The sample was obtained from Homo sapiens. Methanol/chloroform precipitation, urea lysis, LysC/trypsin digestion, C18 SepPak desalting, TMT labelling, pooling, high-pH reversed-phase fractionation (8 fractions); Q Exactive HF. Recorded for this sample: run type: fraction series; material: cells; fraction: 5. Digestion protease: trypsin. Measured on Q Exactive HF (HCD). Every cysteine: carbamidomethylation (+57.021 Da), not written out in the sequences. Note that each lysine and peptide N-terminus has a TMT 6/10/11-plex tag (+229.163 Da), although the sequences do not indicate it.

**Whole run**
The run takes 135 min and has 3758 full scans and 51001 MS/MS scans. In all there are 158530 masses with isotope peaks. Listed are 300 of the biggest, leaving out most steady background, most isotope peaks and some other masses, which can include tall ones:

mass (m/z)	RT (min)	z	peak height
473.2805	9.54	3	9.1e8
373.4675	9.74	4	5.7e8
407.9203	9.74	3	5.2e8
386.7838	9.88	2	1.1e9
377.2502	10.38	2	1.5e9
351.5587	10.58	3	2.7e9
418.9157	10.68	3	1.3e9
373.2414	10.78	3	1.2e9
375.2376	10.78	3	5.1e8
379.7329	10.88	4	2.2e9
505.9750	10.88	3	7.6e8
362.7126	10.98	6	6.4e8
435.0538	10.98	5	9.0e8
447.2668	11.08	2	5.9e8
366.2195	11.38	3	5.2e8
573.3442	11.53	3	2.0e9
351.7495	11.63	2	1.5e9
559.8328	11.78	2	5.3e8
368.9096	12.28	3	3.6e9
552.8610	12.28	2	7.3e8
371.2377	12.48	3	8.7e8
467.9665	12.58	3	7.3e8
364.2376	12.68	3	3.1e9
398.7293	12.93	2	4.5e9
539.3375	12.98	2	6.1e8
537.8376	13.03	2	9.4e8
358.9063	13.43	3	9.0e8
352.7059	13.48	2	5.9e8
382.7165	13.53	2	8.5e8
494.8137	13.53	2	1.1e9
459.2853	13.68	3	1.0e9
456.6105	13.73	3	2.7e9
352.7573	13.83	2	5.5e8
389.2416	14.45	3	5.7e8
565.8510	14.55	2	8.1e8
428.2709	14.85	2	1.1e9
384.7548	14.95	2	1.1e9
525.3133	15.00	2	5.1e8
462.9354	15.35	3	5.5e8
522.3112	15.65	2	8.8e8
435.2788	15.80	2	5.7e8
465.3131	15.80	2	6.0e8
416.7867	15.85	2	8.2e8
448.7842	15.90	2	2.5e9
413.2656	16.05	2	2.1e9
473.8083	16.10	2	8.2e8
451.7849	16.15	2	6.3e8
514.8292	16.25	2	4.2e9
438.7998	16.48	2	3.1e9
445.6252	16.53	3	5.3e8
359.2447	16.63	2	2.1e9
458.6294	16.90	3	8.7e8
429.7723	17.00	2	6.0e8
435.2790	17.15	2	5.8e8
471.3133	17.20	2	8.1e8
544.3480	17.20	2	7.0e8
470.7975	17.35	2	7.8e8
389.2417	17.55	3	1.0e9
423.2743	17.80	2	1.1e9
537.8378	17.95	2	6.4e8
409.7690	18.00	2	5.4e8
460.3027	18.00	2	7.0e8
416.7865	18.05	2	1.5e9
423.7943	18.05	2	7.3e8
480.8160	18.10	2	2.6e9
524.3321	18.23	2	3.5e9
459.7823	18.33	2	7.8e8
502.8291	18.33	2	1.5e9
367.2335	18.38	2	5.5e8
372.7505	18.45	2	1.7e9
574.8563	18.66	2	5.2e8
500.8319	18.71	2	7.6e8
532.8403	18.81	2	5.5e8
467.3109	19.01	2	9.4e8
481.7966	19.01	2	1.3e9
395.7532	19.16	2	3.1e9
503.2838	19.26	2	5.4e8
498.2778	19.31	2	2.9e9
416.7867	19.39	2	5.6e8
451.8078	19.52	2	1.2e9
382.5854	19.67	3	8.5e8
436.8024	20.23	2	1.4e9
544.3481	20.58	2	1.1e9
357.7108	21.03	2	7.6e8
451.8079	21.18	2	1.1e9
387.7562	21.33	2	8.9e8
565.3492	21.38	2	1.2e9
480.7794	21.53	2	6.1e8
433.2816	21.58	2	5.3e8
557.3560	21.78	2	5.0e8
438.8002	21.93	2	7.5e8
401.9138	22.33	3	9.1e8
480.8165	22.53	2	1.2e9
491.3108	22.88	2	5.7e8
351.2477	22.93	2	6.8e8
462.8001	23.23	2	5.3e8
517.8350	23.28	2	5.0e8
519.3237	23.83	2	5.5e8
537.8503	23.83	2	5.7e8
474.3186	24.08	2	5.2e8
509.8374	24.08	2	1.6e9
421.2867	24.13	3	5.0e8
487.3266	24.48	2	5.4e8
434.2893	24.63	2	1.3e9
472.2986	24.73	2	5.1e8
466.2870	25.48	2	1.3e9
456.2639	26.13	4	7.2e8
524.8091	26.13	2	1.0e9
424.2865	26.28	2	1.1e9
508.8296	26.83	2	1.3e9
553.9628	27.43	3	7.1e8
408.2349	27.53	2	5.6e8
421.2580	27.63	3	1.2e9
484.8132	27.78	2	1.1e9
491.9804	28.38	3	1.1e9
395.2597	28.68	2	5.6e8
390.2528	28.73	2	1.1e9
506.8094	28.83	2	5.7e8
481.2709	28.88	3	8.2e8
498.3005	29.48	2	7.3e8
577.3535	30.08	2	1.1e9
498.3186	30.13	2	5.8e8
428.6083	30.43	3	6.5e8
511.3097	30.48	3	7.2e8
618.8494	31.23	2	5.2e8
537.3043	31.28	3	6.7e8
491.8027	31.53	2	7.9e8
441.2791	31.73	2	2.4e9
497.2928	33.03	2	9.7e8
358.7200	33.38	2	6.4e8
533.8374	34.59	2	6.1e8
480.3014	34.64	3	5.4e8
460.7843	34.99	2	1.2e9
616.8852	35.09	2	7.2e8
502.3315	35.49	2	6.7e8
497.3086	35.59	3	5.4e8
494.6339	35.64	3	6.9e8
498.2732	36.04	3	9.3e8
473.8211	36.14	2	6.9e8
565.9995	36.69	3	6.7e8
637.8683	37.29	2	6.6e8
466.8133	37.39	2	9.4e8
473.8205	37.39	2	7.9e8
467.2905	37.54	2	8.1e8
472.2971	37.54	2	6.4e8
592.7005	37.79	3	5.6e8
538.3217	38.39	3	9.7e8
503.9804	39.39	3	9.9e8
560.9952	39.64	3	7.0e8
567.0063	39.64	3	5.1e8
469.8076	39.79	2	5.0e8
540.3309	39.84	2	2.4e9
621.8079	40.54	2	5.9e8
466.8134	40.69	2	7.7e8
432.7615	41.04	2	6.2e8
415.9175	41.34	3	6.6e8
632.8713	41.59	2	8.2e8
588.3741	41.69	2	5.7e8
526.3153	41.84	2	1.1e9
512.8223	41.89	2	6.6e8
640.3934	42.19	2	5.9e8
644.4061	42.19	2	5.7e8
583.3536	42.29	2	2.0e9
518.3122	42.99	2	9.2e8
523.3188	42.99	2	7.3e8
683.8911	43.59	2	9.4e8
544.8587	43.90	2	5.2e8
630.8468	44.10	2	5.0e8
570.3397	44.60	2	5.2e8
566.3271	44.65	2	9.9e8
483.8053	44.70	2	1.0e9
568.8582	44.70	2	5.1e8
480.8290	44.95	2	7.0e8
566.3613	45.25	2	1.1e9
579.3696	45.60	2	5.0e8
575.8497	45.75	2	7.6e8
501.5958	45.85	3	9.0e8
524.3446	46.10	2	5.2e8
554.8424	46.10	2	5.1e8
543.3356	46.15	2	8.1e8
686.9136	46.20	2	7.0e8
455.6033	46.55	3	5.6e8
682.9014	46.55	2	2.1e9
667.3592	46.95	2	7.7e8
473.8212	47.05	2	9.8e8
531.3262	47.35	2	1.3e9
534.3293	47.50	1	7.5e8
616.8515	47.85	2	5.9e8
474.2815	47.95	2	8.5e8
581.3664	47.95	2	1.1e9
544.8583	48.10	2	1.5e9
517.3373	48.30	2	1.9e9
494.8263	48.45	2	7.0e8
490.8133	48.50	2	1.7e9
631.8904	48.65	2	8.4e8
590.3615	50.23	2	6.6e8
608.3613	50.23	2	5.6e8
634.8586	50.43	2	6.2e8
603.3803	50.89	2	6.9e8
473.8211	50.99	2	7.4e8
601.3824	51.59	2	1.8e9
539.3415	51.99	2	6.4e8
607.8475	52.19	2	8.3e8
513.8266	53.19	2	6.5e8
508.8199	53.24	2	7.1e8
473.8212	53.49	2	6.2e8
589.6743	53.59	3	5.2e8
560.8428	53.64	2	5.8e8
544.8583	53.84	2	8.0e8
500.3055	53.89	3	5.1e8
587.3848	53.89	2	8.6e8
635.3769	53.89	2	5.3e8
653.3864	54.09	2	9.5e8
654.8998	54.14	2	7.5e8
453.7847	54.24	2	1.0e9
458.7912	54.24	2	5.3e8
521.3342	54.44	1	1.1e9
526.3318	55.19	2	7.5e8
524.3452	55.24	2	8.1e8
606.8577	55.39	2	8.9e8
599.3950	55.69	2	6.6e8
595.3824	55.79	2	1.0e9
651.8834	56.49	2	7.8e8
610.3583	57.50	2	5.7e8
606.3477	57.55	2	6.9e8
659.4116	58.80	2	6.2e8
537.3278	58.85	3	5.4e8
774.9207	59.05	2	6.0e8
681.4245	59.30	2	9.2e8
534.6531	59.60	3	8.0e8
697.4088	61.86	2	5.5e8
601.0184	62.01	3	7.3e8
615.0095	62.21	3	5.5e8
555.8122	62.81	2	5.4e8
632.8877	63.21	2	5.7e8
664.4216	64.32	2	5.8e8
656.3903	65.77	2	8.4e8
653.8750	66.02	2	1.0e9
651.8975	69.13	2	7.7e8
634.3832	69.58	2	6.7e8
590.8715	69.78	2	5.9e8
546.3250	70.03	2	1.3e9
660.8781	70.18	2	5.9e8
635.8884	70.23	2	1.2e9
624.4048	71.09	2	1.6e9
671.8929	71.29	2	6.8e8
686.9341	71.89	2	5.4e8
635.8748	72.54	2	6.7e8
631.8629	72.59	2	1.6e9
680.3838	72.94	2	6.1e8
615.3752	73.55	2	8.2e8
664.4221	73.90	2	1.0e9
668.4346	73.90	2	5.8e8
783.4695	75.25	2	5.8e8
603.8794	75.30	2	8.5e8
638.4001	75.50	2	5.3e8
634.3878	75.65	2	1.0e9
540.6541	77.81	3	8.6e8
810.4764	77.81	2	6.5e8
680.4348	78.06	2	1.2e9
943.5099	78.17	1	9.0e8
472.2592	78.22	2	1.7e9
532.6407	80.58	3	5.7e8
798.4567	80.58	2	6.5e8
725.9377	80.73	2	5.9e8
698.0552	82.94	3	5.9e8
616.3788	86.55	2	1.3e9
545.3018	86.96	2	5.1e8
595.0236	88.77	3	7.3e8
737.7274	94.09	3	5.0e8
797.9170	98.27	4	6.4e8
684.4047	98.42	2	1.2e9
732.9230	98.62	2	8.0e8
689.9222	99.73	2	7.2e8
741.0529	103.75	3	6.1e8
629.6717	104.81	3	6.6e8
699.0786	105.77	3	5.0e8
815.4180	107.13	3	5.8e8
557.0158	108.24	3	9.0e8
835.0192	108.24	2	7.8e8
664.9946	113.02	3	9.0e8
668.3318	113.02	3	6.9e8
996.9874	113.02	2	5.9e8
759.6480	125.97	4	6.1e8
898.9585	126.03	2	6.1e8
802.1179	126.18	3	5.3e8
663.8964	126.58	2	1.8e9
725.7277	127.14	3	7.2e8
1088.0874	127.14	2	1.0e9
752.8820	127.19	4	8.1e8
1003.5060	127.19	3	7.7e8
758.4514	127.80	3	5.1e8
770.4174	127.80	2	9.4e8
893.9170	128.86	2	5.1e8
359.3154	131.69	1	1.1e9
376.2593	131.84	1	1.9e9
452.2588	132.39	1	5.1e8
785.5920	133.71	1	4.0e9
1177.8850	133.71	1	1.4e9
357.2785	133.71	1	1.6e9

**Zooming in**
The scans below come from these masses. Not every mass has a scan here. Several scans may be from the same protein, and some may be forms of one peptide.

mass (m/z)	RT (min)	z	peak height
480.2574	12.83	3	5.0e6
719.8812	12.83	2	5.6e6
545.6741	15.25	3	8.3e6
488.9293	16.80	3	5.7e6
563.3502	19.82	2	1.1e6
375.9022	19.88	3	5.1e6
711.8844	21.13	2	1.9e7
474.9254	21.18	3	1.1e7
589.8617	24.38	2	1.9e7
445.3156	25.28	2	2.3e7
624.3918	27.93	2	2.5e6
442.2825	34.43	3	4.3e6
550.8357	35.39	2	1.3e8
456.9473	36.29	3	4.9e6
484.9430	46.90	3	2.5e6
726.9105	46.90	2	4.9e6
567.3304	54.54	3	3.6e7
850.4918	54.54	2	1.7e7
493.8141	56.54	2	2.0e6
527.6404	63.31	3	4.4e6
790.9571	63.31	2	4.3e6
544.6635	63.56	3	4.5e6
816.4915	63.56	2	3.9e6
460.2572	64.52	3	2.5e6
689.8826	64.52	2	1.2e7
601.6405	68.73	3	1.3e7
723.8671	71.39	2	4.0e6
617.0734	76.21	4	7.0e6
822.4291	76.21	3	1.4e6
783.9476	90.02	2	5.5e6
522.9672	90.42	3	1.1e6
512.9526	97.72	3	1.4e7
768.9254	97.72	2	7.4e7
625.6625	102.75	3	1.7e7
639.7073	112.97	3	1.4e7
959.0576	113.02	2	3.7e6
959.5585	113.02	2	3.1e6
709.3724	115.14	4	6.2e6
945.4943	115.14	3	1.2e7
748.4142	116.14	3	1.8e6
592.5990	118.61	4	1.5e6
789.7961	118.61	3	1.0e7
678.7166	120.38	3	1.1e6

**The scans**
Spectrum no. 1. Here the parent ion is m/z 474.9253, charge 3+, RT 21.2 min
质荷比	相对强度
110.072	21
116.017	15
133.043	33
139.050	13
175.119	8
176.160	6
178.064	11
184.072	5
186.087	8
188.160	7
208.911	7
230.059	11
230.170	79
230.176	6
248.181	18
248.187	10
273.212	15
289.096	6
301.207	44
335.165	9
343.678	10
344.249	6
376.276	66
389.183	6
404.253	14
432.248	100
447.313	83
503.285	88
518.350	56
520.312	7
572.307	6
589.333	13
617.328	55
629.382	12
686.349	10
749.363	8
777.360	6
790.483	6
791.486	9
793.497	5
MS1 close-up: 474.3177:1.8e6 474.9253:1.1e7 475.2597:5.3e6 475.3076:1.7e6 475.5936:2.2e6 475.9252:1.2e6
Peptide: AMANCQAAK
Confidence: confident
Lower-ranked matches: -
Source protein: Fructose-bisphosphate aldolase B (ALDOB, P05062)
Ions assigned:
immonium C(cam) 133.04
AN internal 186.09
cleaved tag 230.17
a(1) 273.21
CQ internal 289.10
b(1) 301.21
y(1) 376.28
a(2) 404.25
b(2) 432.25
y(2) 447.31
b(3) 503.29
y(3) 518.35
a(4) 589.33
b(4) 617.33
y(4)-NH3 629.38
a(5) 749.36
b(5) 777.36

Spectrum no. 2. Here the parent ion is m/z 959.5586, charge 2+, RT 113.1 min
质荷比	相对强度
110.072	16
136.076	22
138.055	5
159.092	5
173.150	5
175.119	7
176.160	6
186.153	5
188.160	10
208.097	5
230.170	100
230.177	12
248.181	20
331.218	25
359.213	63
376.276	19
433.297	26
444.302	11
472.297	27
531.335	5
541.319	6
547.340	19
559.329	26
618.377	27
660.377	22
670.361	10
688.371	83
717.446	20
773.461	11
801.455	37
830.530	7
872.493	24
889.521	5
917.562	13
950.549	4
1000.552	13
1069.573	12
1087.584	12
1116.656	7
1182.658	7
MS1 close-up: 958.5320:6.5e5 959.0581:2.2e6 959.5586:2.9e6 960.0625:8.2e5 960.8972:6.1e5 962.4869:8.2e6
Peptide: ELSEIAQSIVANGK selected as M+1
Confidence: confident
Lower-ranked matches: -
Source protein: Fructose-bisphosphate aldolase B (ALDOB, P05062)
Ions assigned:
cleaved tag 230.17
a(1) 331.22
b(1) 359.21
y(1) 376.28
y(2) 433.30
a(2) 444.30
b(2) 472.30
a(3) 531.34
b(3)-H2O 541.32
y(3) 547.34
b(3) 559.33
y(4) 618.38
a(4) 660.38
b(4)-H2O 670.36
b(4) 688.37
y(5) 717.45
a(5) 773.46
b(5) 801.46
y(6) 830.53
b(6) 872.49
y(7) 917.56
prec-NH3^2 950.55
b(7) 1000.55
b(8)-H2O 1069.57
b(8) 1087.58
y(9) 1116.66
b(9)-H2O 1182.66

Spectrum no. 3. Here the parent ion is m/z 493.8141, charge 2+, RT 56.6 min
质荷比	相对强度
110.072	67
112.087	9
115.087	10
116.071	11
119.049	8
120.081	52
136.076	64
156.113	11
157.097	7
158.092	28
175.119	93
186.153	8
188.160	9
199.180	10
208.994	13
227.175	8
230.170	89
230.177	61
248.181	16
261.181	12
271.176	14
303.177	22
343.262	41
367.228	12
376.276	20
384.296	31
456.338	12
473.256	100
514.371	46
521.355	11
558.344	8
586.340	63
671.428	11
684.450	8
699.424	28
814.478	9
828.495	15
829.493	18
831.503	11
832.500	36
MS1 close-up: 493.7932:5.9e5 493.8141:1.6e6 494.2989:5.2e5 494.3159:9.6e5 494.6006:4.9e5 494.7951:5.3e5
Peptide: AGDLLLR
Confidence: probable
Lower-ranked matches: -
Source protein: Ubiquitin carboxyl-terminal hydrolase 24 (USP24, Q9UPU5)
Ions assigned:
immonium R-NH3 112.09
y(1)-NH3 158.09
y(1) 175.12
cleaved tag 230.17
y(2)-NH3 271.18
b(3) 473.26
y(4) 514.37
a(4) 558.34
b(4) 586.34
a(5) 671.43
b(5) 699.42

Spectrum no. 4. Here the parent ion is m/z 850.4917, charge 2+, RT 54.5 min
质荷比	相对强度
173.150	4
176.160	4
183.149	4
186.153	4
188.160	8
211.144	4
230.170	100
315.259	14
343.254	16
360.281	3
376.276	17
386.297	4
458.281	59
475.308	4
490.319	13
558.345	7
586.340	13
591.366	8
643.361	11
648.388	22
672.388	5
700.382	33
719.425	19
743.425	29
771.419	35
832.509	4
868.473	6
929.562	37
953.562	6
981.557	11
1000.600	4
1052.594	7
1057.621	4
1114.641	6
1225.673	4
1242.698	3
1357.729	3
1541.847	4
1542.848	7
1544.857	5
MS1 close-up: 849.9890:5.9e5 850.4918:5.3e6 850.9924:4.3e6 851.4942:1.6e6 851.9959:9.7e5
Peptide: LDQGGAPLAGTNK
Confidence: confident
Lower-ranked matches: -
Source protein: Fructose-bisphosphate aldolase B (ALDOB, P05062)
Ions assigned:
PL-CO internal 183.15
PL internal 211.14
cleaved tag 230.17
a(1) 315.26
b(1) 343.25
y(1) 376.28
b(2) 458.28
y(2) 490.32
a(3) 558.35
b(3) 586.34
y(3) 591.37
b(4) 643.36
y(4) 648.39
a(5) 672.39
b(5) 700.38
y(5) 719.43
a(6) 743.43
b(6) 771.42
y(6) 832.51
b(7) 868.47
y(7) 929.56
a(8) 953.56
b(8) 981.56
y(8) 1000.60
b(9) 1052.59
y(9) 1057.62
y(10) 1114.64
y(11)-NH3 1225.67
y(11) 1242.70
y(12) 1357.73

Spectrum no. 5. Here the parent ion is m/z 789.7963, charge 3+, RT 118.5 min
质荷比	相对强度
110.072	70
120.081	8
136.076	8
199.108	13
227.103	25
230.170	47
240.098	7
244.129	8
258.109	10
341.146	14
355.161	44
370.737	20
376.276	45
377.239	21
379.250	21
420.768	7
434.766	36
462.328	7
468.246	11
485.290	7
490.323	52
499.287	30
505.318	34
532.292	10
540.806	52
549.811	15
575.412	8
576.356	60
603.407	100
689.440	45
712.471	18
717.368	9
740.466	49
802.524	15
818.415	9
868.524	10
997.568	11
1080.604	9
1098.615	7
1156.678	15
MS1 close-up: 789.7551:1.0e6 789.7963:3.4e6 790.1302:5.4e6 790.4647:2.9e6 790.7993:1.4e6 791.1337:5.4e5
Peptide: FLLHQETLPEQLLAEK
Confidence: confident
Lower-ranked matches: -
Source protein: Nuclear pore complex protein Nup133 (NUP133, Q8WUM0)
Ions assigned:
immonium H 110.07
immonium F 120.08
PE-CO internal 199.11
PE internal 227.10
cleaved tag 230.17
QE-H2O internal 240.10
QE internal 258.11
PEQ internal 355.16
b(4)^2 370.74
y(1) 376.28
b(1) 377.24
b(5)^2 434.77
a(2) 462.33
LPEQ internal 468.25
b(2) 490.32
b(6)^2 499.29
y(2) 505.32
b(7)-H2O^2 540.81
b(7)^2 549.81
a(3) 575.41
y(3) 576.36
b(3) 603.41
y(4) 689.44
a(4) 712.47
b(4) 740.47
y(5) 802.52
b(5) 868.52
b(6) 997.57
b(7)-H2O 1080.60
b(7) 1098.62
y(8) 1156.68

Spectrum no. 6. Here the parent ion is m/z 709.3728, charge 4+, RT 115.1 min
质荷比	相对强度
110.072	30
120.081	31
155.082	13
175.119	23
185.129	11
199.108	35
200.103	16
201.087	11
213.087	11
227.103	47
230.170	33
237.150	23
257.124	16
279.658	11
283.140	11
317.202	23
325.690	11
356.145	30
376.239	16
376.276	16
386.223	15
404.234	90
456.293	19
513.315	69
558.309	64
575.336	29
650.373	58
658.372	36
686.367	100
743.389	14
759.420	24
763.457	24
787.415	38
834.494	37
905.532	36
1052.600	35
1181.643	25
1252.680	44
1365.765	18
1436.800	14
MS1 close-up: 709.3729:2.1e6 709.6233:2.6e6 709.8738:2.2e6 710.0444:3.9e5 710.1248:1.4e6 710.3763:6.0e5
Peptide: SSPGQTPEEGAQALAEFAALHGPALR
Confidence: confident
Lower-ranked matches: -
Source protein: Tubulin--tyrosine ligase-like protein 12 (TTLL12, Q14166)
Ions assigned:
immonium H 110.07
immonium F 120.08
PG internal 155.08
y(1) 175.12
AL internal 185.13
TP internal 199.11
AQ internal 200.10
AE internal 201.09
PE internal 227.10
cleaved tag 230.17
GAQ internal 257.12
PGQ internal 283.14
b(1) 317.20
y(6)^2 325.69
PEE internal 356.15
a(2) 376.24
b(2)-H2O 386.22
b(2) 404.23
y(4) 456.29
y(5) 513.32
b(4) 558.31
y(6) 650.37
a(5) 658.37
b(5) 686.37
a(6) 759.42
y(7) 763.46
b(6) 787.42
y(8) 834.49
y(9) 905.53
y(10) 1052.60
y(11) 1181.64
y(12) 1252.68
y(13) 1365.77
y(14) 1436.80

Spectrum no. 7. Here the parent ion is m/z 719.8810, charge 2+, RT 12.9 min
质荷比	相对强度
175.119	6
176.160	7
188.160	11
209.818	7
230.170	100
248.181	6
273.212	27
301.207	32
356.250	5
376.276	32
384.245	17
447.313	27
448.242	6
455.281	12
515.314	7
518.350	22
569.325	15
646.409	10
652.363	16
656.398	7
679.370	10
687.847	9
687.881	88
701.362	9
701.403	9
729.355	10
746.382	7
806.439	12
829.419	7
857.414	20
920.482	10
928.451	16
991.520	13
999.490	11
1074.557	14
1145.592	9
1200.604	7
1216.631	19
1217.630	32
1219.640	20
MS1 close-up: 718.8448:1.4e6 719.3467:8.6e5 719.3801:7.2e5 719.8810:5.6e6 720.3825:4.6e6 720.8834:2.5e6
Against scan 1, this peptide measures about 15.99 Da heavier. Shared peaks include that scan's b(1), y(1), y(2) and y(3). Shifted by that mass: scan 1's b(2) to 448.24.
Peptide: AM(ox)ANCQAAK
Confidence: confident
Lower-ranked matches: -
Source protein: Fructose-bisphosphate aldolase B (ALDOB, P05062)
Ions assigned:
cleaved tag 230.17
a(1) 273.21
b(1) 301.21
y(1) 376.28
b(2)-CH4SO 384.25
y(2) 447.31
b(2) 448.24
b(3)-CH4SO 455.28
y(3) 518.35
b(4)-CH4SO 569.33
y(4) 646.41
prec-CH4SO^2 687.88
b(5)-CH4SO 729.36
y(5) 806.44
b(6)-CH4SO 857.41
y(6) 920.48
b(7)-CH4SO 928.45
y(7) 991.52
b(8)-CH4SO 999.49
y(8)-CH4SO 1074.56

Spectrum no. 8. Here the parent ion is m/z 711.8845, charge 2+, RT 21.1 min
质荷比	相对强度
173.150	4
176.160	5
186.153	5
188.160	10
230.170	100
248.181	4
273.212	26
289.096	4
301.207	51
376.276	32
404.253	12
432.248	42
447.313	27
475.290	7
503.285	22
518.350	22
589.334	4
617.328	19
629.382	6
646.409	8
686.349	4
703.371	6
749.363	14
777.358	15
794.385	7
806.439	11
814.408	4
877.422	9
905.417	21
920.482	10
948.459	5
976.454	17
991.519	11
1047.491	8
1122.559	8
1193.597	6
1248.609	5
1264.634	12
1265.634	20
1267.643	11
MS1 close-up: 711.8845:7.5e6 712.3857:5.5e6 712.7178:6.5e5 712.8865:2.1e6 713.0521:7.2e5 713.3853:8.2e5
Same neutral mass as scan 1, in a different charge state and at about the same time. Shared peaks include that scan's b(1), b(2), b(3), b(4), b(5), y(1), y(2) and y(3).
Peptide: AMANCQAAK
Confidence: confident
Lower-ranked matches: -
Source protein: Fructose-bisphosphate aldolase B (ALDOB, P05062)
Ions assigned:
cleaved tag 230.17
a(1) 273.21
CQ internal 289.10
b(1) 301.21
y(1) 376.28
a(2) 404.25
b(2) 432.25
y(2) 447.31
a(3) 475.29
b(3) 503.29
y(3) 518.35
a(4) 589.33
b(4) 617.33
y(4)-NH3 629.38
y(4) 646.41
prec-NH3^2 703.37
a(5) 749.36
b(5) 777.36
y(5) 806.44
a(6) 877.42
b(6) 905.42
y(6) 920.48
a(7) 948.46
b(7) 976.45
y(7) 991.52
b(8) 1047.49
y(8) 1122.56

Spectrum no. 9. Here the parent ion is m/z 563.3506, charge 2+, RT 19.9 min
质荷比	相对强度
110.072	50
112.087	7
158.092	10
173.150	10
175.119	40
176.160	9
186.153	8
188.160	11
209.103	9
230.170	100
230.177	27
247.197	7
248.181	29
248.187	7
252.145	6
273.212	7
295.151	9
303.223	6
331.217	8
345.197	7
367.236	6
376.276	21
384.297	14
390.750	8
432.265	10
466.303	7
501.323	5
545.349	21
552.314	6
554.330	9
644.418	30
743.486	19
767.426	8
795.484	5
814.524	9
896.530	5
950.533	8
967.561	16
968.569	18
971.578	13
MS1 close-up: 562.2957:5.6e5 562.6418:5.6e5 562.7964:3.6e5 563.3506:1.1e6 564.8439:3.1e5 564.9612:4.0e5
Peptide: TTIVVAHR
Confidence: confident
Lower-ranked matches: -
Source protein: ATP-binding cassette sub-family B member 6 (ABCB6, Q9NP58) (or a close relative)
Ions assigned:
immonium H 110.07
immonium R-NH3 112.09
y(1)-NH3 158.09
y(1) 175.12
cleaved tag 230.17
y(2)-NH3 295.15
a(1) 303.22
b(1) 331.22
b(2) 432.27
b(3) 545.35
b(4) 644.42
b(5) 743.49
y(7) 795.48
b(6) 814.52

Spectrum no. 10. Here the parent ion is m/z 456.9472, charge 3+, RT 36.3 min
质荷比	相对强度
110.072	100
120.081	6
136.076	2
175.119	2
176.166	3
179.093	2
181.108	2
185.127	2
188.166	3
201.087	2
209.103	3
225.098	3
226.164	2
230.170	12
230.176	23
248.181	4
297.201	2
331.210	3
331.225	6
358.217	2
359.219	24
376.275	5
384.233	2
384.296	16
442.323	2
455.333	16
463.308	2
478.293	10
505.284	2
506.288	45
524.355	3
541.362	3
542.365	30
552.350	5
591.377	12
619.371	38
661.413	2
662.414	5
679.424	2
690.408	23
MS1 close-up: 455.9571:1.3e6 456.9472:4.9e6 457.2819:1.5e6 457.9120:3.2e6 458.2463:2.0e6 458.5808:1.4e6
Peptide: no confident match

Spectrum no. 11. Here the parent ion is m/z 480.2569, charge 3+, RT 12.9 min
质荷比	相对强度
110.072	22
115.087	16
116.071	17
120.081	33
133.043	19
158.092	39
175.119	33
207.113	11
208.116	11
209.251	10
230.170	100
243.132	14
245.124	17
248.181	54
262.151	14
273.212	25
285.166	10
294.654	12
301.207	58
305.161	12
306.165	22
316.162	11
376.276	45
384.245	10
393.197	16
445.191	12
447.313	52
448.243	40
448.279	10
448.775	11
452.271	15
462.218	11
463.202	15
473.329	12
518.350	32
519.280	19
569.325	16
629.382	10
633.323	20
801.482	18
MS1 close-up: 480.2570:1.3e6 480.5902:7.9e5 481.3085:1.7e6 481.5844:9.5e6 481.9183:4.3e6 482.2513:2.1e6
The same neutral mass as scan 7, at another charge and at about the same time. The peaks in common include that scan's b(1), b(2), y(1), y(2) and y(3).
Peptide: AM(ox)ANCQAAK
Confidence: confident
Lower-ranked matches: -
Source protein: Fructose-bisphosphate aldolase B (ALDOB, P05062)
Ions assigned:
immonium C(cam) 133.04
cleaved tag 230.17
a(1) 273.21
b(1) 301.21
y(1) 376.28
b(2)-CH4SO 384.25
y(2) 447.31
b(2) 448.24
y(3) 518.35
b(3) 519.28
b(4)-CH4SO 569.33
y(4)-NH3 629.38
b(4) 633.32

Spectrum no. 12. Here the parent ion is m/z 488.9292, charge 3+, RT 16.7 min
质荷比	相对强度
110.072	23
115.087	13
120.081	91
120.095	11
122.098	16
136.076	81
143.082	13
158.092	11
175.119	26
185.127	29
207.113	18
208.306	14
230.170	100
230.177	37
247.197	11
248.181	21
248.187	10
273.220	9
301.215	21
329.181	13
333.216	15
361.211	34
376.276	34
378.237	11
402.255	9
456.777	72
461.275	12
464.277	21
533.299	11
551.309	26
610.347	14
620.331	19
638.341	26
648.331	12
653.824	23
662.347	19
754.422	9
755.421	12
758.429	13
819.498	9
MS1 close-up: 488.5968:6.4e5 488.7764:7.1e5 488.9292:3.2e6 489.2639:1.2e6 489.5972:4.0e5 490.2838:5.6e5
Peptide: none found

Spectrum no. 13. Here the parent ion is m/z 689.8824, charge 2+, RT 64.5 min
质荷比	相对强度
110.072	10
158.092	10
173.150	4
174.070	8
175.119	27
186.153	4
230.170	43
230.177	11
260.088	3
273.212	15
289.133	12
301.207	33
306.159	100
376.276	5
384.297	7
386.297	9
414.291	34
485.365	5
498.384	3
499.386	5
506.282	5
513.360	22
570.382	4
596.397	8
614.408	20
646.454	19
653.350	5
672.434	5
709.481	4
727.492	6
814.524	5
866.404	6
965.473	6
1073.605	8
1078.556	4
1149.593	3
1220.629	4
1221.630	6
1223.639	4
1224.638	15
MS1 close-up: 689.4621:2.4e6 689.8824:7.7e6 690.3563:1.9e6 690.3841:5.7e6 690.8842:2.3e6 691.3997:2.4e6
Peptide: ALVTLSSGDMR
Confidence: confident
Lower-ranked matches: -
Source protein: Replication factor C subunit 5 (RFC5, P40937)
Ions assigned:
y(1)-NH3 158.09
y(1) 175.12
cleaved tag 230.17
SGD internal 260.09
a(1) 273.21
y(2)-NH3 289.13
b(1) 301.21
y(2) 306.16
a(2) 386.30
b(2) 414.29
a(3) 485.37
b(3) 513.36
b(4)-H2O 596.40
b(4) 614.41
b(5)-H2O 709.48
b(5) 727.49
b(6) 814.52
y(8) 866.40
y(9) 965.47
b(9) 1073.61
y(10) 1078.56

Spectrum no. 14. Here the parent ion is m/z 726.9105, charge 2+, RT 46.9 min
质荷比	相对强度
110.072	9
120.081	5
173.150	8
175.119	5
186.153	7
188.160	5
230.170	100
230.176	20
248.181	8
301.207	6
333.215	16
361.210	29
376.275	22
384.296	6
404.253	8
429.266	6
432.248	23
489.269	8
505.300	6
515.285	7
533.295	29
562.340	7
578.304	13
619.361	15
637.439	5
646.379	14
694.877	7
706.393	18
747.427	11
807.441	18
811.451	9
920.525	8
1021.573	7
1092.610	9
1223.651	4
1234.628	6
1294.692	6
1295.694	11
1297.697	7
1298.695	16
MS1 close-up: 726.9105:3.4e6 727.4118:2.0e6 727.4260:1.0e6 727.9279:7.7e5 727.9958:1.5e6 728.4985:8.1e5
Peptide: MATLTSGGEK
Confidence: confident
Lower-ranked matches: -
Source protein: G patch domain-containing protein 4 (GPATCH4, Q5T3I0)
Ions assigned:
cleaved tag 230.17
a(1) 333.22
b(1) 361.21
y(1) 376.28
a(2) 404.25
b(2) 432.25
a(3) 505.30
b(3)-H2O 515.29
b(3) 533.30
y(3) 562.34
y(4) 619.36
b(4) 646.38
y(5) 706.39
b(5) 747.43
y(6) 807.44
y(7) 920.53
y(8) 1021.57
y(9) 1092.61

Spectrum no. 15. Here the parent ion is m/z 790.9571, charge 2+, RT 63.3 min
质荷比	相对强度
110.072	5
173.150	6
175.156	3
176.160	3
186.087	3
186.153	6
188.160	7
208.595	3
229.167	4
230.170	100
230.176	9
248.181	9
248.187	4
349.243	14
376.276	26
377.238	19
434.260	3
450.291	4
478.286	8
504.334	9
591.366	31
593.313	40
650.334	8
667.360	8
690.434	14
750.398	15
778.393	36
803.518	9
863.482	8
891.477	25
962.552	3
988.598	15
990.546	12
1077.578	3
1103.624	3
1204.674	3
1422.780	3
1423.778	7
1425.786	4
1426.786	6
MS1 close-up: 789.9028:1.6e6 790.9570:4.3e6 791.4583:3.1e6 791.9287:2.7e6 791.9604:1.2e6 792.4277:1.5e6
Peptide: FTDGQLVSQK
Confidence: confident
Lower-ranked matches: -
Source protein: Egl nine homolog 1 (EGLN1, Q9GZT9)
Ions assigned:
GQ internal 186.09
cleaved tag 230.17
a(1) 349.24
y(1) 376.28
b(1) 377.24
a(2) 450.29
b(2) 478.29
y(2) 504.33
y(3) 591.37
b(3) 593.31
b(4) 650.33
y(4) 690.43
a(5) 750.40
b(5) 778.39
y(5) 803.52
a(6) 863.48
b(6) 891.48
a(7) 962.55
y(7) 988.60
b(7) 990.55
b(8) 1077.58
y(8) 1103.62
y(9) 1204.67

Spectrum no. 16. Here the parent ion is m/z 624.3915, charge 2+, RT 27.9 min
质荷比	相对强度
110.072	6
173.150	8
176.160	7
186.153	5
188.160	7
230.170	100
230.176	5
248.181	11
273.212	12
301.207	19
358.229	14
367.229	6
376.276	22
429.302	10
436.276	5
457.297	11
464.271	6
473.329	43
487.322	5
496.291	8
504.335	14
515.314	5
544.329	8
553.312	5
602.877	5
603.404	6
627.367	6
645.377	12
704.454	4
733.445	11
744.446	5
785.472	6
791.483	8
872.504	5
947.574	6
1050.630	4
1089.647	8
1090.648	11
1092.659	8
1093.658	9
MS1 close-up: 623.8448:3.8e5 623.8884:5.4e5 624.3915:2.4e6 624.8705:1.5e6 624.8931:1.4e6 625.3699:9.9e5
Peptide: AGVSTVQK
Confidence: confident
Lower-ranked matches: -
Source protein: G patch domain-containing protein 4 (GPATCH4, Q5T3I0)
Ions assigned:
cleaved tag 230.17
a(1) 273.21
b(1) 301.21
b(2) 358.23
y(1) 376.28
a(3) 429.30
b(3) 457.30
y(2) 504.34
b(4) 544.33
y(3) 603.40
b(5)-H2O 627.37
b(5) 645.38
y(4) 704.45
b(6) 744.45
y(5) 791.48
b(7) 872.50
y(7) 947.57

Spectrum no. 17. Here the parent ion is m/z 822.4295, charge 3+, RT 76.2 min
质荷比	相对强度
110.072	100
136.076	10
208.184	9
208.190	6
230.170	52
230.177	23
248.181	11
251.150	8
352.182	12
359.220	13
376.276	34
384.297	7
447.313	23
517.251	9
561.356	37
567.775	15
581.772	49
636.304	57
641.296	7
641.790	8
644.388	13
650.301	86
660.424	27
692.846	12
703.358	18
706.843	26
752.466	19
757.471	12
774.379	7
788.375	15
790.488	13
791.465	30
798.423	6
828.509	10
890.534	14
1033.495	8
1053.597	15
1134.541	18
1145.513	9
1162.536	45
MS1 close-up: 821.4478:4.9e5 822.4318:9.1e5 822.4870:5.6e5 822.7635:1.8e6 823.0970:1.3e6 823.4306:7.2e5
Peptide: DRSDCLGEHLYVMVNAK
Confidence: confident
Lower-ranked matches: -
Source protein: Methylosome subunit pICln (CLNS1A, P54105)
Ions assigned:
immonium H 110.07
immonium Y 136.08
cleaved tag 230.17
b(2)^2 251.15
b(4)^2 352.18
y(1) 376.28
y(2) 447.31
b(7)^2 517.25
y(3) 561.36
b(8)^2 581.77
b(9)-H2O^2 641.30
b(9)-NH3^2 641.79
b(9)^2 650.30
y(4) 660.42
b(4) 703.36
b(10)^2 706.84
b(11)^2 788.38
y(5) 791.47
y(6) 890.53
b(7) 1033.50
y(7) 1053.60
a(8) 1134.54
b(8)-NH3 1145.51
b(8) 1162.54

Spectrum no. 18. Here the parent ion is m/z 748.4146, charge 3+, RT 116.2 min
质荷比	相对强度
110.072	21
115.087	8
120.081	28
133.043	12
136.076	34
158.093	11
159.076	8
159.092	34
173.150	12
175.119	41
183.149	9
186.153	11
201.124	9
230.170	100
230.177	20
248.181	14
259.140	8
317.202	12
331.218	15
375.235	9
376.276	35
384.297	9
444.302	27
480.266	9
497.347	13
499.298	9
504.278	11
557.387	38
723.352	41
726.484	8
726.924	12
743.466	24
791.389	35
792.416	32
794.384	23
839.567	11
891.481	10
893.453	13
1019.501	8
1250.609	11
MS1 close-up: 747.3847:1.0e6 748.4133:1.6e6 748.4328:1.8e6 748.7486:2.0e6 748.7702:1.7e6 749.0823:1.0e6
Peptide: TLLWPLRDLDTGEEVTR
Confidence: confident
Lower-ranked matches: -
Source protein: Tubulin--tyrosine ligase-like protein 12 (TTLL12, Q14166)
Ions assigned:
y(1)-NH3 158.09
immonium W 159.09
y(1) 175.12
cleaved tag 230.17
y(2)-NH3 259.14
b(1) 331.22
y(3) 375.24
b(2) 444.30
y(4) 504.28
b(3) 557.39
b(10)^2 726.92
b(4) 743.47
y(7) 791.39
y(9) 1019.50

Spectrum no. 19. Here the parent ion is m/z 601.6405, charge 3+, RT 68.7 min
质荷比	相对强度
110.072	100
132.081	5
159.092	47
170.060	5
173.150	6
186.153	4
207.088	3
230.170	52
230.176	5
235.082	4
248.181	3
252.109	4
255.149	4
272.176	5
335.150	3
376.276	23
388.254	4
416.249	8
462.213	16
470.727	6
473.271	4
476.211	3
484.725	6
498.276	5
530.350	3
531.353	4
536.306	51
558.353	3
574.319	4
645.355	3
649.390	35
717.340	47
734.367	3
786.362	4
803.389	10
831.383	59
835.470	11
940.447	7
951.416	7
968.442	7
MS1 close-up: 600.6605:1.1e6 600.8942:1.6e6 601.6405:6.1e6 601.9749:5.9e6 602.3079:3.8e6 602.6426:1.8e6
Peptide: WGEDNHWICK
Confidence: confident
Lower-ranked matches: -
Source protein: Tubulin--tyrosine ligase-like protein 12 (TTLL12, Q14166)
Ions assigned:
immonium H 110.07
immonium W 159.09
cleaved tag 230.17
NH internal 252.11
y(1) 376.28
a(1) 388.25
b(1) 416.25
b(2) 473.27
b(6)-NH3^2 476.21
b(6)^2 484.73
y(2) 536.31
a(3) 574.32
y(3) 649.39
b(4) 717.34
a(5) 803.39
b(5) 831.38
y(4) 835.47
a(6) 940.45
b(6)-NH3 951.42
b(6) 968.44

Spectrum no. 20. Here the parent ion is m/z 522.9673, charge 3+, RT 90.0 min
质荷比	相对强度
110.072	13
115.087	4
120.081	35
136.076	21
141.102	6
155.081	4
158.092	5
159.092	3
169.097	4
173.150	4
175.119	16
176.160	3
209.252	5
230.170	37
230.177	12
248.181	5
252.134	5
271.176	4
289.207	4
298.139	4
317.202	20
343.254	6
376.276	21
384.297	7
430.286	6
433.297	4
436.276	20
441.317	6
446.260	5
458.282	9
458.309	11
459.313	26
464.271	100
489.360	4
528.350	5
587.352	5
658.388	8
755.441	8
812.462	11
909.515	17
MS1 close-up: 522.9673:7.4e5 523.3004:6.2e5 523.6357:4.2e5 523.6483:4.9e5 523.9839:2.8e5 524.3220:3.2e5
Peptide: SFPPPGPAEGLLR
Confidence: confident
Lower-ranked matches: -
Source protein: Methylosome subunit pICln (CLNS1A, P54105)
Ions assigned:
immonium F 120.08
PA-CO internal 141.10
PG internal 155.08
y(1)-NH3 158.09
PA internal 169.10
y(1) 175.12
cleaved tag 230.17
PPG internal 252.13
y(2)-NH3 271.18
a(1) 289.21
PAE internal 298.14
b(1) 317.20
a(2) 436.28
b(2)-H2O 446.26
y(4) 458.31
b(2) 464.27
y(5) 587.35
b(4) 658.39
b(5) 755.44
b(6) 812.46
b(7) 909.52

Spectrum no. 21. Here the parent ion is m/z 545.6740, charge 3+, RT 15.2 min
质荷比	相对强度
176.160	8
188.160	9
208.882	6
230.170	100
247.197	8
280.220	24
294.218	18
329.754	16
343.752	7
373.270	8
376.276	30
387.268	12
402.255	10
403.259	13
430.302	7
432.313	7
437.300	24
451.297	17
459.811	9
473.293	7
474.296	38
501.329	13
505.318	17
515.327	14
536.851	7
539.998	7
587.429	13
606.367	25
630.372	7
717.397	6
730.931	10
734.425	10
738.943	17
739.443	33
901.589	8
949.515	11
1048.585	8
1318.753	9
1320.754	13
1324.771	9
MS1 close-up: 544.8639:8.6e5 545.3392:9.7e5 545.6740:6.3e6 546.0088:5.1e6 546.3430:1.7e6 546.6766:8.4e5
Peptide: KVSQQTEK
Confidence: confident
Lower-ranked matches: -
Source protein: Programmed cell death protein 5 (PDCD5, O14737)
Ions assigned:
cleaved tag 230.17
b(1)^2 294.22
b(2)^2 343.75
y(1) 376.28
b(3)^2 387.27
b(4)^2 451.30
y(2) 505.32
b(5)^2 515.33
prec-NH3^3 540.00
b(1) 587.43
y(3) 606.37
b(7)^2 630.37
y(4)-NH3 717.40
y(4) 734.43
b(4) 901.59
y(6) 949.52
y(7) 1048.59

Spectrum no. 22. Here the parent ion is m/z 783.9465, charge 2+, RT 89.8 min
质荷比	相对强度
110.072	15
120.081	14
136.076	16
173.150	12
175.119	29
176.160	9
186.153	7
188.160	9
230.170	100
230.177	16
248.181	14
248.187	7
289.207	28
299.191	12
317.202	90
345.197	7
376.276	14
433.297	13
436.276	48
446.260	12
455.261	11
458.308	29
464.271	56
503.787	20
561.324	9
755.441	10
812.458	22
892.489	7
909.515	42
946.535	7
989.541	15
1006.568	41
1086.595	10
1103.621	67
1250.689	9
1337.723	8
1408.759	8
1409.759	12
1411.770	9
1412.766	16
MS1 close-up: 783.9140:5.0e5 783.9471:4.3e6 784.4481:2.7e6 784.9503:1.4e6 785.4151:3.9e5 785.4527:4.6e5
The same neutral mass as scan 20, at another charge and at about the same time. The peaks in common include scan 20's b(1), b(2), b(6), y(1) and y(4).
Peptide: SFPPPGPAEGLLR
Confidence: confident
Lower-ranked matches: -
Source protein: Methylosome subunit pICln (CLNS1A, P54105)
Ions assigned:
immonium F 120.08
y(1) 175.12
cleaved tag 230.17
a(1) 289.21
b(1) 317.20
a(2) 436.28
b(2)-H2O 446.26
y(9)^2 455.26
y(4) 458.31
b(2) 464.27
y(10)^2 503.79
b(3) 561.32
b(6) 812.46
y(9)-NH3 892.49
y(10)-NH3 989.54
y(10) 1006.57
y(11)-NH3 1086.60
y(11) 1103.62
y(12) 1250.69

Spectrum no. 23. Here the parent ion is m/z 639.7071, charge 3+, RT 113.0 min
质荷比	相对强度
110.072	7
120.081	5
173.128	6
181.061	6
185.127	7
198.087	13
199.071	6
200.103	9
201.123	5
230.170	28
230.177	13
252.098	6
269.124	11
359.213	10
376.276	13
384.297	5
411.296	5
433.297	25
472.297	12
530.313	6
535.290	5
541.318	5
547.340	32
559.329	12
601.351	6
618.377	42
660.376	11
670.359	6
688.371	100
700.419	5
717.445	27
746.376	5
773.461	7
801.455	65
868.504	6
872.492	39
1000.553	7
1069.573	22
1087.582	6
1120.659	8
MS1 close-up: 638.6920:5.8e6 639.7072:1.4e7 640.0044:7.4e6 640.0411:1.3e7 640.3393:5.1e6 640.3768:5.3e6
Peptide: ELSEIAQSIVANGK
Confidence: confident
Lower-ranked matches: -
Source protein: Fructose-bisphosphate aldolase B (ALDOB, P05062)
Ions assigned:
LS-CO internal 173.13
IA internal 185.13
AQ internal 200.10
LS internal 201.12
cleaved tag 230.17
b(1) 359.21
y(1) 376.28
y(2) 433.30
b(2) 472.30
y(3)-NH3 530.31
b(3)-H2O 541.32
y(3) 547.34
b(3) 559.33
y(4)-NH3 601.35
y(4) 618.38
a(4) 660.38
b(4)-H2O 670.36
b(4) 688.37
y(5)-NH3 700.42
y(5) 717.45
a(5) 773.46
b(5) 801.46
b(6) 872.49
b(7) 1000.55
b(8)-H2O 1069.57
b(8) 1087.58

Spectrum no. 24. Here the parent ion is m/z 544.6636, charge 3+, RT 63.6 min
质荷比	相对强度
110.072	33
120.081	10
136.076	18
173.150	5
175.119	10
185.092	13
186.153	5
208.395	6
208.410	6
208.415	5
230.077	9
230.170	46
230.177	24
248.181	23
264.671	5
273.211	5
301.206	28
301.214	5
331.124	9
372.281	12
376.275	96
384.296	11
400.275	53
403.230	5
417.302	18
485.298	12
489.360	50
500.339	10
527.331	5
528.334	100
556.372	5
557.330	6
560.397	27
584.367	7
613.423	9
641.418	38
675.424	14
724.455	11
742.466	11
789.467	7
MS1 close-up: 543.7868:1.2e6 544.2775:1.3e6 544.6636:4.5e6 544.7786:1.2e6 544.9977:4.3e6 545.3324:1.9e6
Peptide: AVQLTTNDAIK
Confidence: confident
Lower-ranked matches: -
Source protein: Methionine synthase reductase (MTRR, Q9UBK8)
Ions assigned:
ND internal 230.08
cleaved tag 230.17
a(1) 273.21
b(1) 301.21
TND internal 331.12
a(2) 372.28
y(1) 376.28
b(2) 400.28
y(2) 489.36
a(3) 500.34
b(3) 528.33
y(3) 560.40
a(4) 613.42
b(4) 641.42
y(4) 675.42
b(5)-H2O 724.46
b(5) 742.47
y(5) 789.47

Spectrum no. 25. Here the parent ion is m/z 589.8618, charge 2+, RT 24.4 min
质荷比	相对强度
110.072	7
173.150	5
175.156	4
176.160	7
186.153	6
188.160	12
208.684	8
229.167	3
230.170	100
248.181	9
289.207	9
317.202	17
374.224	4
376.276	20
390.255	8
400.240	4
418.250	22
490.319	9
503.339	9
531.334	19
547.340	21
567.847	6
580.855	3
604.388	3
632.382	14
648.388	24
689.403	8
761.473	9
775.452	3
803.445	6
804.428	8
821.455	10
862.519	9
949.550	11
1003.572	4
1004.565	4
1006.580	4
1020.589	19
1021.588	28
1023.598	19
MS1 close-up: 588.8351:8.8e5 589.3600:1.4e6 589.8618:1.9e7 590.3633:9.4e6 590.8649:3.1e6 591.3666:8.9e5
Peptide: STLTGNK
Confidence: confident
Lower-ranked matches: -
Source protein: Ribosome biogenesis protein WDR12 (WDR12, Q9GZL7)
Ions assigned:
cleaved tag 230.17
a(1) 289.21
b(1) 317.20
y(1) 376.28
a(2) 390.26
b(2)-H2O 400.24
b(2) 418.25
y(2) 490.32
a(3) 503.34
b(3) 531.33
y(3) 547.34
prec-H2O^2 580.86
a(4) 604.39
b(4) 632.38
y(4) 648.39
b(5) 689.40
y(5) 761.47
a(6) 775.45
b(6) 803.45
y(6) 862.52

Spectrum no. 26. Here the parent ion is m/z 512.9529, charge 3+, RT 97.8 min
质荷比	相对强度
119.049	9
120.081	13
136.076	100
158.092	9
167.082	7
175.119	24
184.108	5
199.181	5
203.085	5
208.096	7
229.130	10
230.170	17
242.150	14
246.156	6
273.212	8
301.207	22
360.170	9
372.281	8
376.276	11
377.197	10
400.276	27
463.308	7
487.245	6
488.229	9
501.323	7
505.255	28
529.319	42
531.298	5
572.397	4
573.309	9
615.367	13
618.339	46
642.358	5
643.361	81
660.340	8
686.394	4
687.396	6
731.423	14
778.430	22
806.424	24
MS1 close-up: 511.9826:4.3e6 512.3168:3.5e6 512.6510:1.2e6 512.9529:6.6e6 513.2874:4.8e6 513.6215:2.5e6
Peptide: AVENYLIQMAR
Confidence: confident
Lower-ranked matches: -
Source protein: Programmed cell death protein 5 (PDCD5, O14737)
Ions assigned:
immonium Y 136.08
y(1)-NH3 158.09
y(1) 175.12
MA internal 203.09
y(2)-NH3 229.13
cleaved tag 230.17
IQ internal 242.15
y(2) 246.16
a(1) 273.21
b(1) 301.21
y(3)-NH3 360.17
a(2) 372.28
y(3) 377.20
b(2) 400.28
y(4)-H2O 487.25
y(4)-NH3 488.23
a(3) 501.32
y(4) 505.26
b(3) 529.32
a(4) 615.37
y(5) 618.34
b(4) 643.36
y(6) 731.42
a(5) 778.43
b(5) 806.42

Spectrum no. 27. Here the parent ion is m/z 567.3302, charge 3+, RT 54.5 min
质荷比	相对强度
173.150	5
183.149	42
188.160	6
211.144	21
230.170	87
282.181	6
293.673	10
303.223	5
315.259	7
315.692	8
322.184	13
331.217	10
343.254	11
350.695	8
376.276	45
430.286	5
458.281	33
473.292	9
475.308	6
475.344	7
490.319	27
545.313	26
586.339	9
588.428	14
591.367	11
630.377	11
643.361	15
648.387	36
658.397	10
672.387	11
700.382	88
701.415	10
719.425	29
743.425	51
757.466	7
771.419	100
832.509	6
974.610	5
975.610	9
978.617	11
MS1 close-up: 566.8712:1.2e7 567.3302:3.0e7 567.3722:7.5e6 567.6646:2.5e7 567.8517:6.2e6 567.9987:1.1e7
The same neutral mass as scan 4, in a different charge state and at about the same time. Shared peaks include that scan's b(5), b(6), y(1), y(2), y(3), y(4), y(5) and y(6).
Peptide: LDQGGAPLAGTNK
Confidence: confident
Lower-ranked matches: -
Source protein: Fructose-bisphosphate aldolase B (ALDOB, P05062)
Ions assigned:
PL-CO internal 183.15
PL internal 211.14
cleaved tag 230.17
APL internal 282.18
a(1) 315.26
y(4)-H2O^2 315.69
b(1) 343.25
y(1) 376.28
a(2) 430.29
b(2) 458.28
y(2)-NH3 473.29
y(2) 490.32
b(3) 586.34
y(3) 591.37
y(4)-H2O 630.38
b(4) 643.36
y(4) 648.39
a(5) 672.39
b(5) 700.38
y(5)-H2O 701.42
y(5) 719.43
a(6) 743.43
b(6) 771.42
y(6) 832.51

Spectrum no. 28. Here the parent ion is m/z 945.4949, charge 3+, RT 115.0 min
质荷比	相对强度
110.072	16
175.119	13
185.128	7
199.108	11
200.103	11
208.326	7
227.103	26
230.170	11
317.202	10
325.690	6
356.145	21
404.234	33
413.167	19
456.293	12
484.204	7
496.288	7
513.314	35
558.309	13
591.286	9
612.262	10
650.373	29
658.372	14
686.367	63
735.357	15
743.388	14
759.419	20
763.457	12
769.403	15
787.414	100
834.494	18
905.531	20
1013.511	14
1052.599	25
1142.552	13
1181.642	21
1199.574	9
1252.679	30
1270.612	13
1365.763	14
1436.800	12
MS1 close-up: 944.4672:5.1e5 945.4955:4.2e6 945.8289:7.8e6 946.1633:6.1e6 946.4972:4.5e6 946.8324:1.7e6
The same neutral mass as scan 6, at another charge and at about the same time. Shared peaks include scan 6's y(7), y(8), y(9), y(10), y(11), y(12), y(13) and y(14).
Peptide: SSPGQTPEEGAQALAEFAALHGPALR
Confidence: confident
Lower-ranked matches: -
Source protein: Tubulin--tyrosine ligase-like protein 12 (TTLL12, Q14166)
Ions assigned:
immonium H 110.07
y(1) 175.12
AL internal 185.13
TP internal 199.11
AQ internal 200.10
PE internal 227.10
cleaved tag 230.17
b(1) 317.20
y(6)^2 325.69
PEE internal 356.15
b(2) 404.23
PEEG internal 413.17
y(4) 456.29
PEEGA internal 484.20
y(5)-NH3 496.29
y(5) 513.31
b(4) 558.31
PEEGAQ internal 612.26
y(6) 650.37
a(5) 658.37
b(5) 686.37
a(6) 759.42
y(7) 763.46
b(6)-H2O 769.40
b(6) 787.41
y(8) 834.49
y(9) 905.53
b(8) 1013.51
y(10) 1052.60
b(9) 1142.55
y(11) 1181.64
b(10) 1199.57
y(12) 1252.68
b(11) 1270.61
y(13) 1365.76
y(14) 1436.80

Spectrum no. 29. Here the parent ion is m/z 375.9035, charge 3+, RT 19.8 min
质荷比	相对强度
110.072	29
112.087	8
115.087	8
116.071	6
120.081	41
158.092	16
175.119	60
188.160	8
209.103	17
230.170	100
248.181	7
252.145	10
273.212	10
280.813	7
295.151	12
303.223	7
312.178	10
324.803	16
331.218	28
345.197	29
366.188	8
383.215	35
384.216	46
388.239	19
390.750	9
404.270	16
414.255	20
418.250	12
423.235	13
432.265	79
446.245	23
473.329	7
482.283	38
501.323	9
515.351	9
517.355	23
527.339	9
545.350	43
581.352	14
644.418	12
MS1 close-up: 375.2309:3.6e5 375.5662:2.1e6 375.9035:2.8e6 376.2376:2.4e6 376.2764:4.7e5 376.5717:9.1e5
The same neutral mass as scan 9, in a different charge state and at about the same time. Recurring here: that scan's b(1), b(2), b(3), b(4) and y(1).
Peptide: TTIVVAHR
Confidence: confident
Lower-ranked matches: -
Source protein: ATP-binding cassette sub-family B member 6 (ABCB6, Q9NP58) (or a close relative)
Ions assigned:
immonium H 110.07
immonium R-NH3 112.09
y(1)-NH3 158.09
y(1) 175.12
AH internal 209.10
cleaved tag 230.17
y(2)-NH3 295.15
a(1) 303.22
y(2) 312.18
b(1) 331.22
y(3)-NH3 366.19
y(3) 383.22
a(2) 404.27
b(2)-H2O 414.26
b(2) 432.27
y(4) 482.28
a(3) 517.36
b(3)-H2O 527.34
b(3) 545.35
y(5) 581.35
b(4) 644.42

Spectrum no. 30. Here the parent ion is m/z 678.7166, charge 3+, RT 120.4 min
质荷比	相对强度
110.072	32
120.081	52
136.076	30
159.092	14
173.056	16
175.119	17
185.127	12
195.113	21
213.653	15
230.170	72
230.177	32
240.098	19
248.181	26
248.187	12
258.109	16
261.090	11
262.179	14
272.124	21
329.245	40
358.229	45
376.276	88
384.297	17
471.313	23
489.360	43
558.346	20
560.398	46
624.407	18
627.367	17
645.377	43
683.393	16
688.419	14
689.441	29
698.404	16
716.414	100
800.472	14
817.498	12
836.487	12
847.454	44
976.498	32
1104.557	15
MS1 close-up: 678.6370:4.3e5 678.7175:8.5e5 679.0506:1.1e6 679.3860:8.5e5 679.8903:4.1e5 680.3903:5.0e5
Peptide: QISSAMEQLQEALK
Confidence: confident
Lower-ranked matches: -
Source protein: Tetratricopeptide repeat protein 7A (TTC7A, Q9ULT0)
Ions assigned:
AL internal 185.13
cleaved tag 230.17
EQ-H2O internal 240.10
EQ internal 258.11
ME internal 261.09
b(1) 358.23
y(1) 376.28
b(2) 471.31
y(2) 489.36
b(3) 558.35
y(3) 560.40
b(4)-H2O 627.37
b(4) 645.38
a(5) 688.42
y(4) 689.44
b(5)-H2O 698.40
b(5) 716.41
y(5)-NH3 800.47
y(5) 817.50
b(6) 847.45
b(7) 976.50
b(8) 1104.56

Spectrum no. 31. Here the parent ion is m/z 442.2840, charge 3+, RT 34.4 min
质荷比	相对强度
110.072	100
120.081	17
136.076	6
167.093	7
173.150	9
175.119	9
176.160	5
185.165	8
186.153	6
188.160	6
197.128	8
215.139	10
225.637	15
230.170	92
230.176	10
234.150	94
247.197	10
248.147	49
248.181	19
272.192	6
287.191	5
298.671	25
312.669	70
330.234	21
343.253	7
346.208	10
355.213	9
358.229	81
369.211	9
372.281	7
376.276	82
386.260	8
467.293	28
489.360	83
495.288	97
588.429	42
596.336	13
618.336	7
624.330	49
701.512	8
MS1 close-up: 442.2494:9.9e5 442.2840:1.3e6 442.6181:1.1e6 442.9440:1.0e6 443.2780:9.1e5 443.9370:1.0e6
Peptide: QHEIVLK
Confidence: confident
Lower-ranked matches: -
Source protein: Nuclear pore complex protein Nup133 (NUP133, Q8WUM0)
Ions assigned:
immonium H 110.07
cleaved tag 230.17
b(2)^2 248.15
b(3)^2 312.67
a(1) 330.23
b(1) 358.23
b(4)^2 369.21
y(1) 376.28
a(2) 467.29
y(2) 489.36
b(2) 495.29
y(3) 588.43
a(3) 596.34
b(3) 624.33
y(4) 701.51

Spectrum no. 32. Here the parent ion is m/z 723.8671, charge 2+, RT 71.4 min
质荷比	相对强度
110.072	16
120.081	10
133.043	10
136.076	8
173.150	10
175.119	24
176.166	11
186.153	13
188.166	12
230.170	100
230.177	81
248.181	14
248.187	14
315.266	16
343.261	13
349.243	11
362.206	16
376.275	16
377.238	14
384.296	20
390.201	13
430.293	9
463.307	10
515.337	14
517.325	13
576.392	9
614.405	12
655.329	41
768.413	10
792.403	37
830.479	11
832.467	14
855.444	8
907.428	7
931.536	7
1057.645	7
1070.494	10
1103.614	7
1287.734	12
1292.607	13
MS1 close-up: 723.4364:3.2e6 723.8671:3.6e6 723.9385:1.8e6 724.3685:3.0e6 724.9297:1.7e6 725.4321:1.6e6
Peptide: FYDISSGCIR
Confidence: confident
Lower-ranked matches: -
Source protein: ATP-binding cassette sub-family B member 6 (ABCB6, Q9NP58)
Ions assigned:
immonium F 120.08
immonium C(cam) 133.04
immonium Y 136.08
y(1) 175.12
cleaved tag 230.17
a(1) 349.24
b(1) 377.24
b(3) 655.33
b(4) 768.41
y(7) 792.40
b(5) 855.44
y(8) 907.43
y(9) 1070.49

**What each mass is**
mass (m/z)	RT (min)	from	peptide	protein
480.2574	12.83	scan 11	AM(ox)ANCQAAK	ALDOB
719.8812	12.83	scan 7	AM(ox)ANCQAAK	ALDOB
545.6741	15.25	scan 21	KVSQQTEK	PDCD5
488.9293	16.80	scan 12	unlabelled	-
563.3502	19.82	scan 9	TTIVVAHR	ABCB6 (or a close relative)
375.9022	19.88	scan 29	TTIVVAHR	ABCB6 (or a close relative)
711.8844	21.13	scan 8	AMANCQAAK	ALDOB
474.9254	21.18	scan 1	AMANCQAAK	ALDOB
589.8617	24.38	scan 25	STLTGNK	WDR12
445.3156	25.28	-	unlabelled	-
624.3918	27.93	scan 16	AGVSTVQK	GPATCH4
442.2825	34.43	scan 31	QHEIVLK	NUP133
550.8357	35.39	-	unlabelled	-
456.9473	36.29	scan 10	unlabelled	-
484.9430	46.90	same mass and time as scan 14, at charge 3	MATLTSGGEK	GPATCH4
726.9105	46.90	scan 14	MATLTSGGEK	GPATCH4
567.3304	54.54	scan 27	LDQGGAPLAGTNK	ALDOB
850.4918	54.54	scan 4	LDQGGAPLAGTNK	ALDOB
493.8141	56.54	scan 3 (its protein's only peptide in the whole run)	AGDLLLR	USP24 (rests on one peptide)
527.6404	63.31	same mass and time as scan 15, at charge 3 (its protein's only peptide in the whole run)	FTDGQLVSQK	EGLN1 (rests on one peptide)
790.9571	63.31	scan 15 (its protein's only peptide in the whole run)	FTDGQLVSQK	EGLN1 (rests on one peptide)
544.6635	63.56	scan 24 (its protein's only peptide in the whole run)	AVQLTTNDAIK	MTRR (rests on one peptide)
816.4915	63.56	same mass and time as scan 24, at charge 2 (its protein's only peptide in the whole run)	AVQLTTNDAIK	MTRR (rests on one peptide)
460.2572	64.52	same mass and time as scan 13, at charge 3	ALVTLSSGDMR	RFC5
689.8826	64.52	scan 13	ALVTLSSGDMR	RFC5
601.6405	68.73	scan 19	WGEDNHWICK	TTLL12
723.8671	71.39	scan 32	FYDISSGCIR	ABCB6
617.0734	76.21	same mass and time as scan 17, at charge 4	DRSDCLGEHLYVMVNAK	CLNS1A
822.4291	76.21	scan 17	DRSDCLGEHLYVMVNAK	CLNS1A
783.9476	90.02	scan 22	SFPPPGPAEGLLR	CLNS1A
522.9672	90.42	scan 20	SFPPPGPAEGLLR	CLNS1A
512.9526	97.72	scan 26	AVENYLIQMAR	PDCD5
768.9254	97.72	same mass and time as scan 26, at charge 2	AVENYLIQMAR	PDCD5
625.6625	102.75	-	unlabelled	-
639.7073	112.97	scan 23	ELSEIAQSIVANGK	ALDOB
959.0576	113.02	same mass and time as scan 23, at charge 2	ELSEIAQSIVANGK	ALDOB
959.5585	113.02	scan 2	ELSEIAQSIVANGK selected as M+1	ALDOB
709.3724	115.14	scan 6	SSPGQTPEEGAQALAEFAALHGPALR	TTLL12
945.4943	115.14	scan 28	SSPGQTPEEGAQALAEFAALHGPALR	TTLL12
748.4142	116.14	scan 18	TLLWPLRDLDTGEEVTR	TTLL12
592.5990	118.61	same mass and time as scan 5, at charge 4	FLLHQETLPEQLLAEK	NUP133
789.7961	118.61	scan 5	FLLHQETLPEQLLAEK	NUP133
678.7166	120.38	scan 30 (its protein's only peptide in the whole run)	QISSAMEQLQEALK	TTC7A (rests on one peptide)

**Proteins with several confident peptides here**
- Scans 1, 2, 4, 7, 8, 11, 23 and 27: 3 peptides of Fructose-bisphosphate aldolase B (ALDOB, P05062). These scans cover residues 15-28, 109-121 and 332-340 of its 364 residues.
- Scans 5 and 31: 2 peptides of Nuclear pore complex protein Nup133 (NUP133, Q8WUM0). These scans cover residues 781-787 and 1001-1016 of its 1156 residues.
- Scans 6, 18, 19 and 28: 3 peptides of Tubulin--tyrosine ligase-like protein 12 (TTLL12, Q14166). These scans cover residues 15-40, 224-240 and 410-419 of its 644 residues.
- Scans 9, 29 and 32: 2 peptides of ATP-binding cassette sub-family B member 6 (ABCB6, Q9NP58). These scans cover residues 639-648 and 777-784 of its 842 residues. 1 of the peptides could also come from a close relative.
- Scans 14 and 16: 2 peptides of G patch domain-containing protein 4 (GPATCH4, Q5T3I0). These scans cover residues 112-121 and 430-437 of its 446 residues.
- Scans 17, 20 and 22: 2 peptides of Methylosome subunit pICln (CLNS1A, P54105). These scans cover residues 6-18 and 69-85 of its 237 residues.
- Scans 21 and 26: 2 peptides of Programmed cell death protein 5 (PDCD5, O14737). These scans cover residues 69-79 and 98-105 of its 125 residues.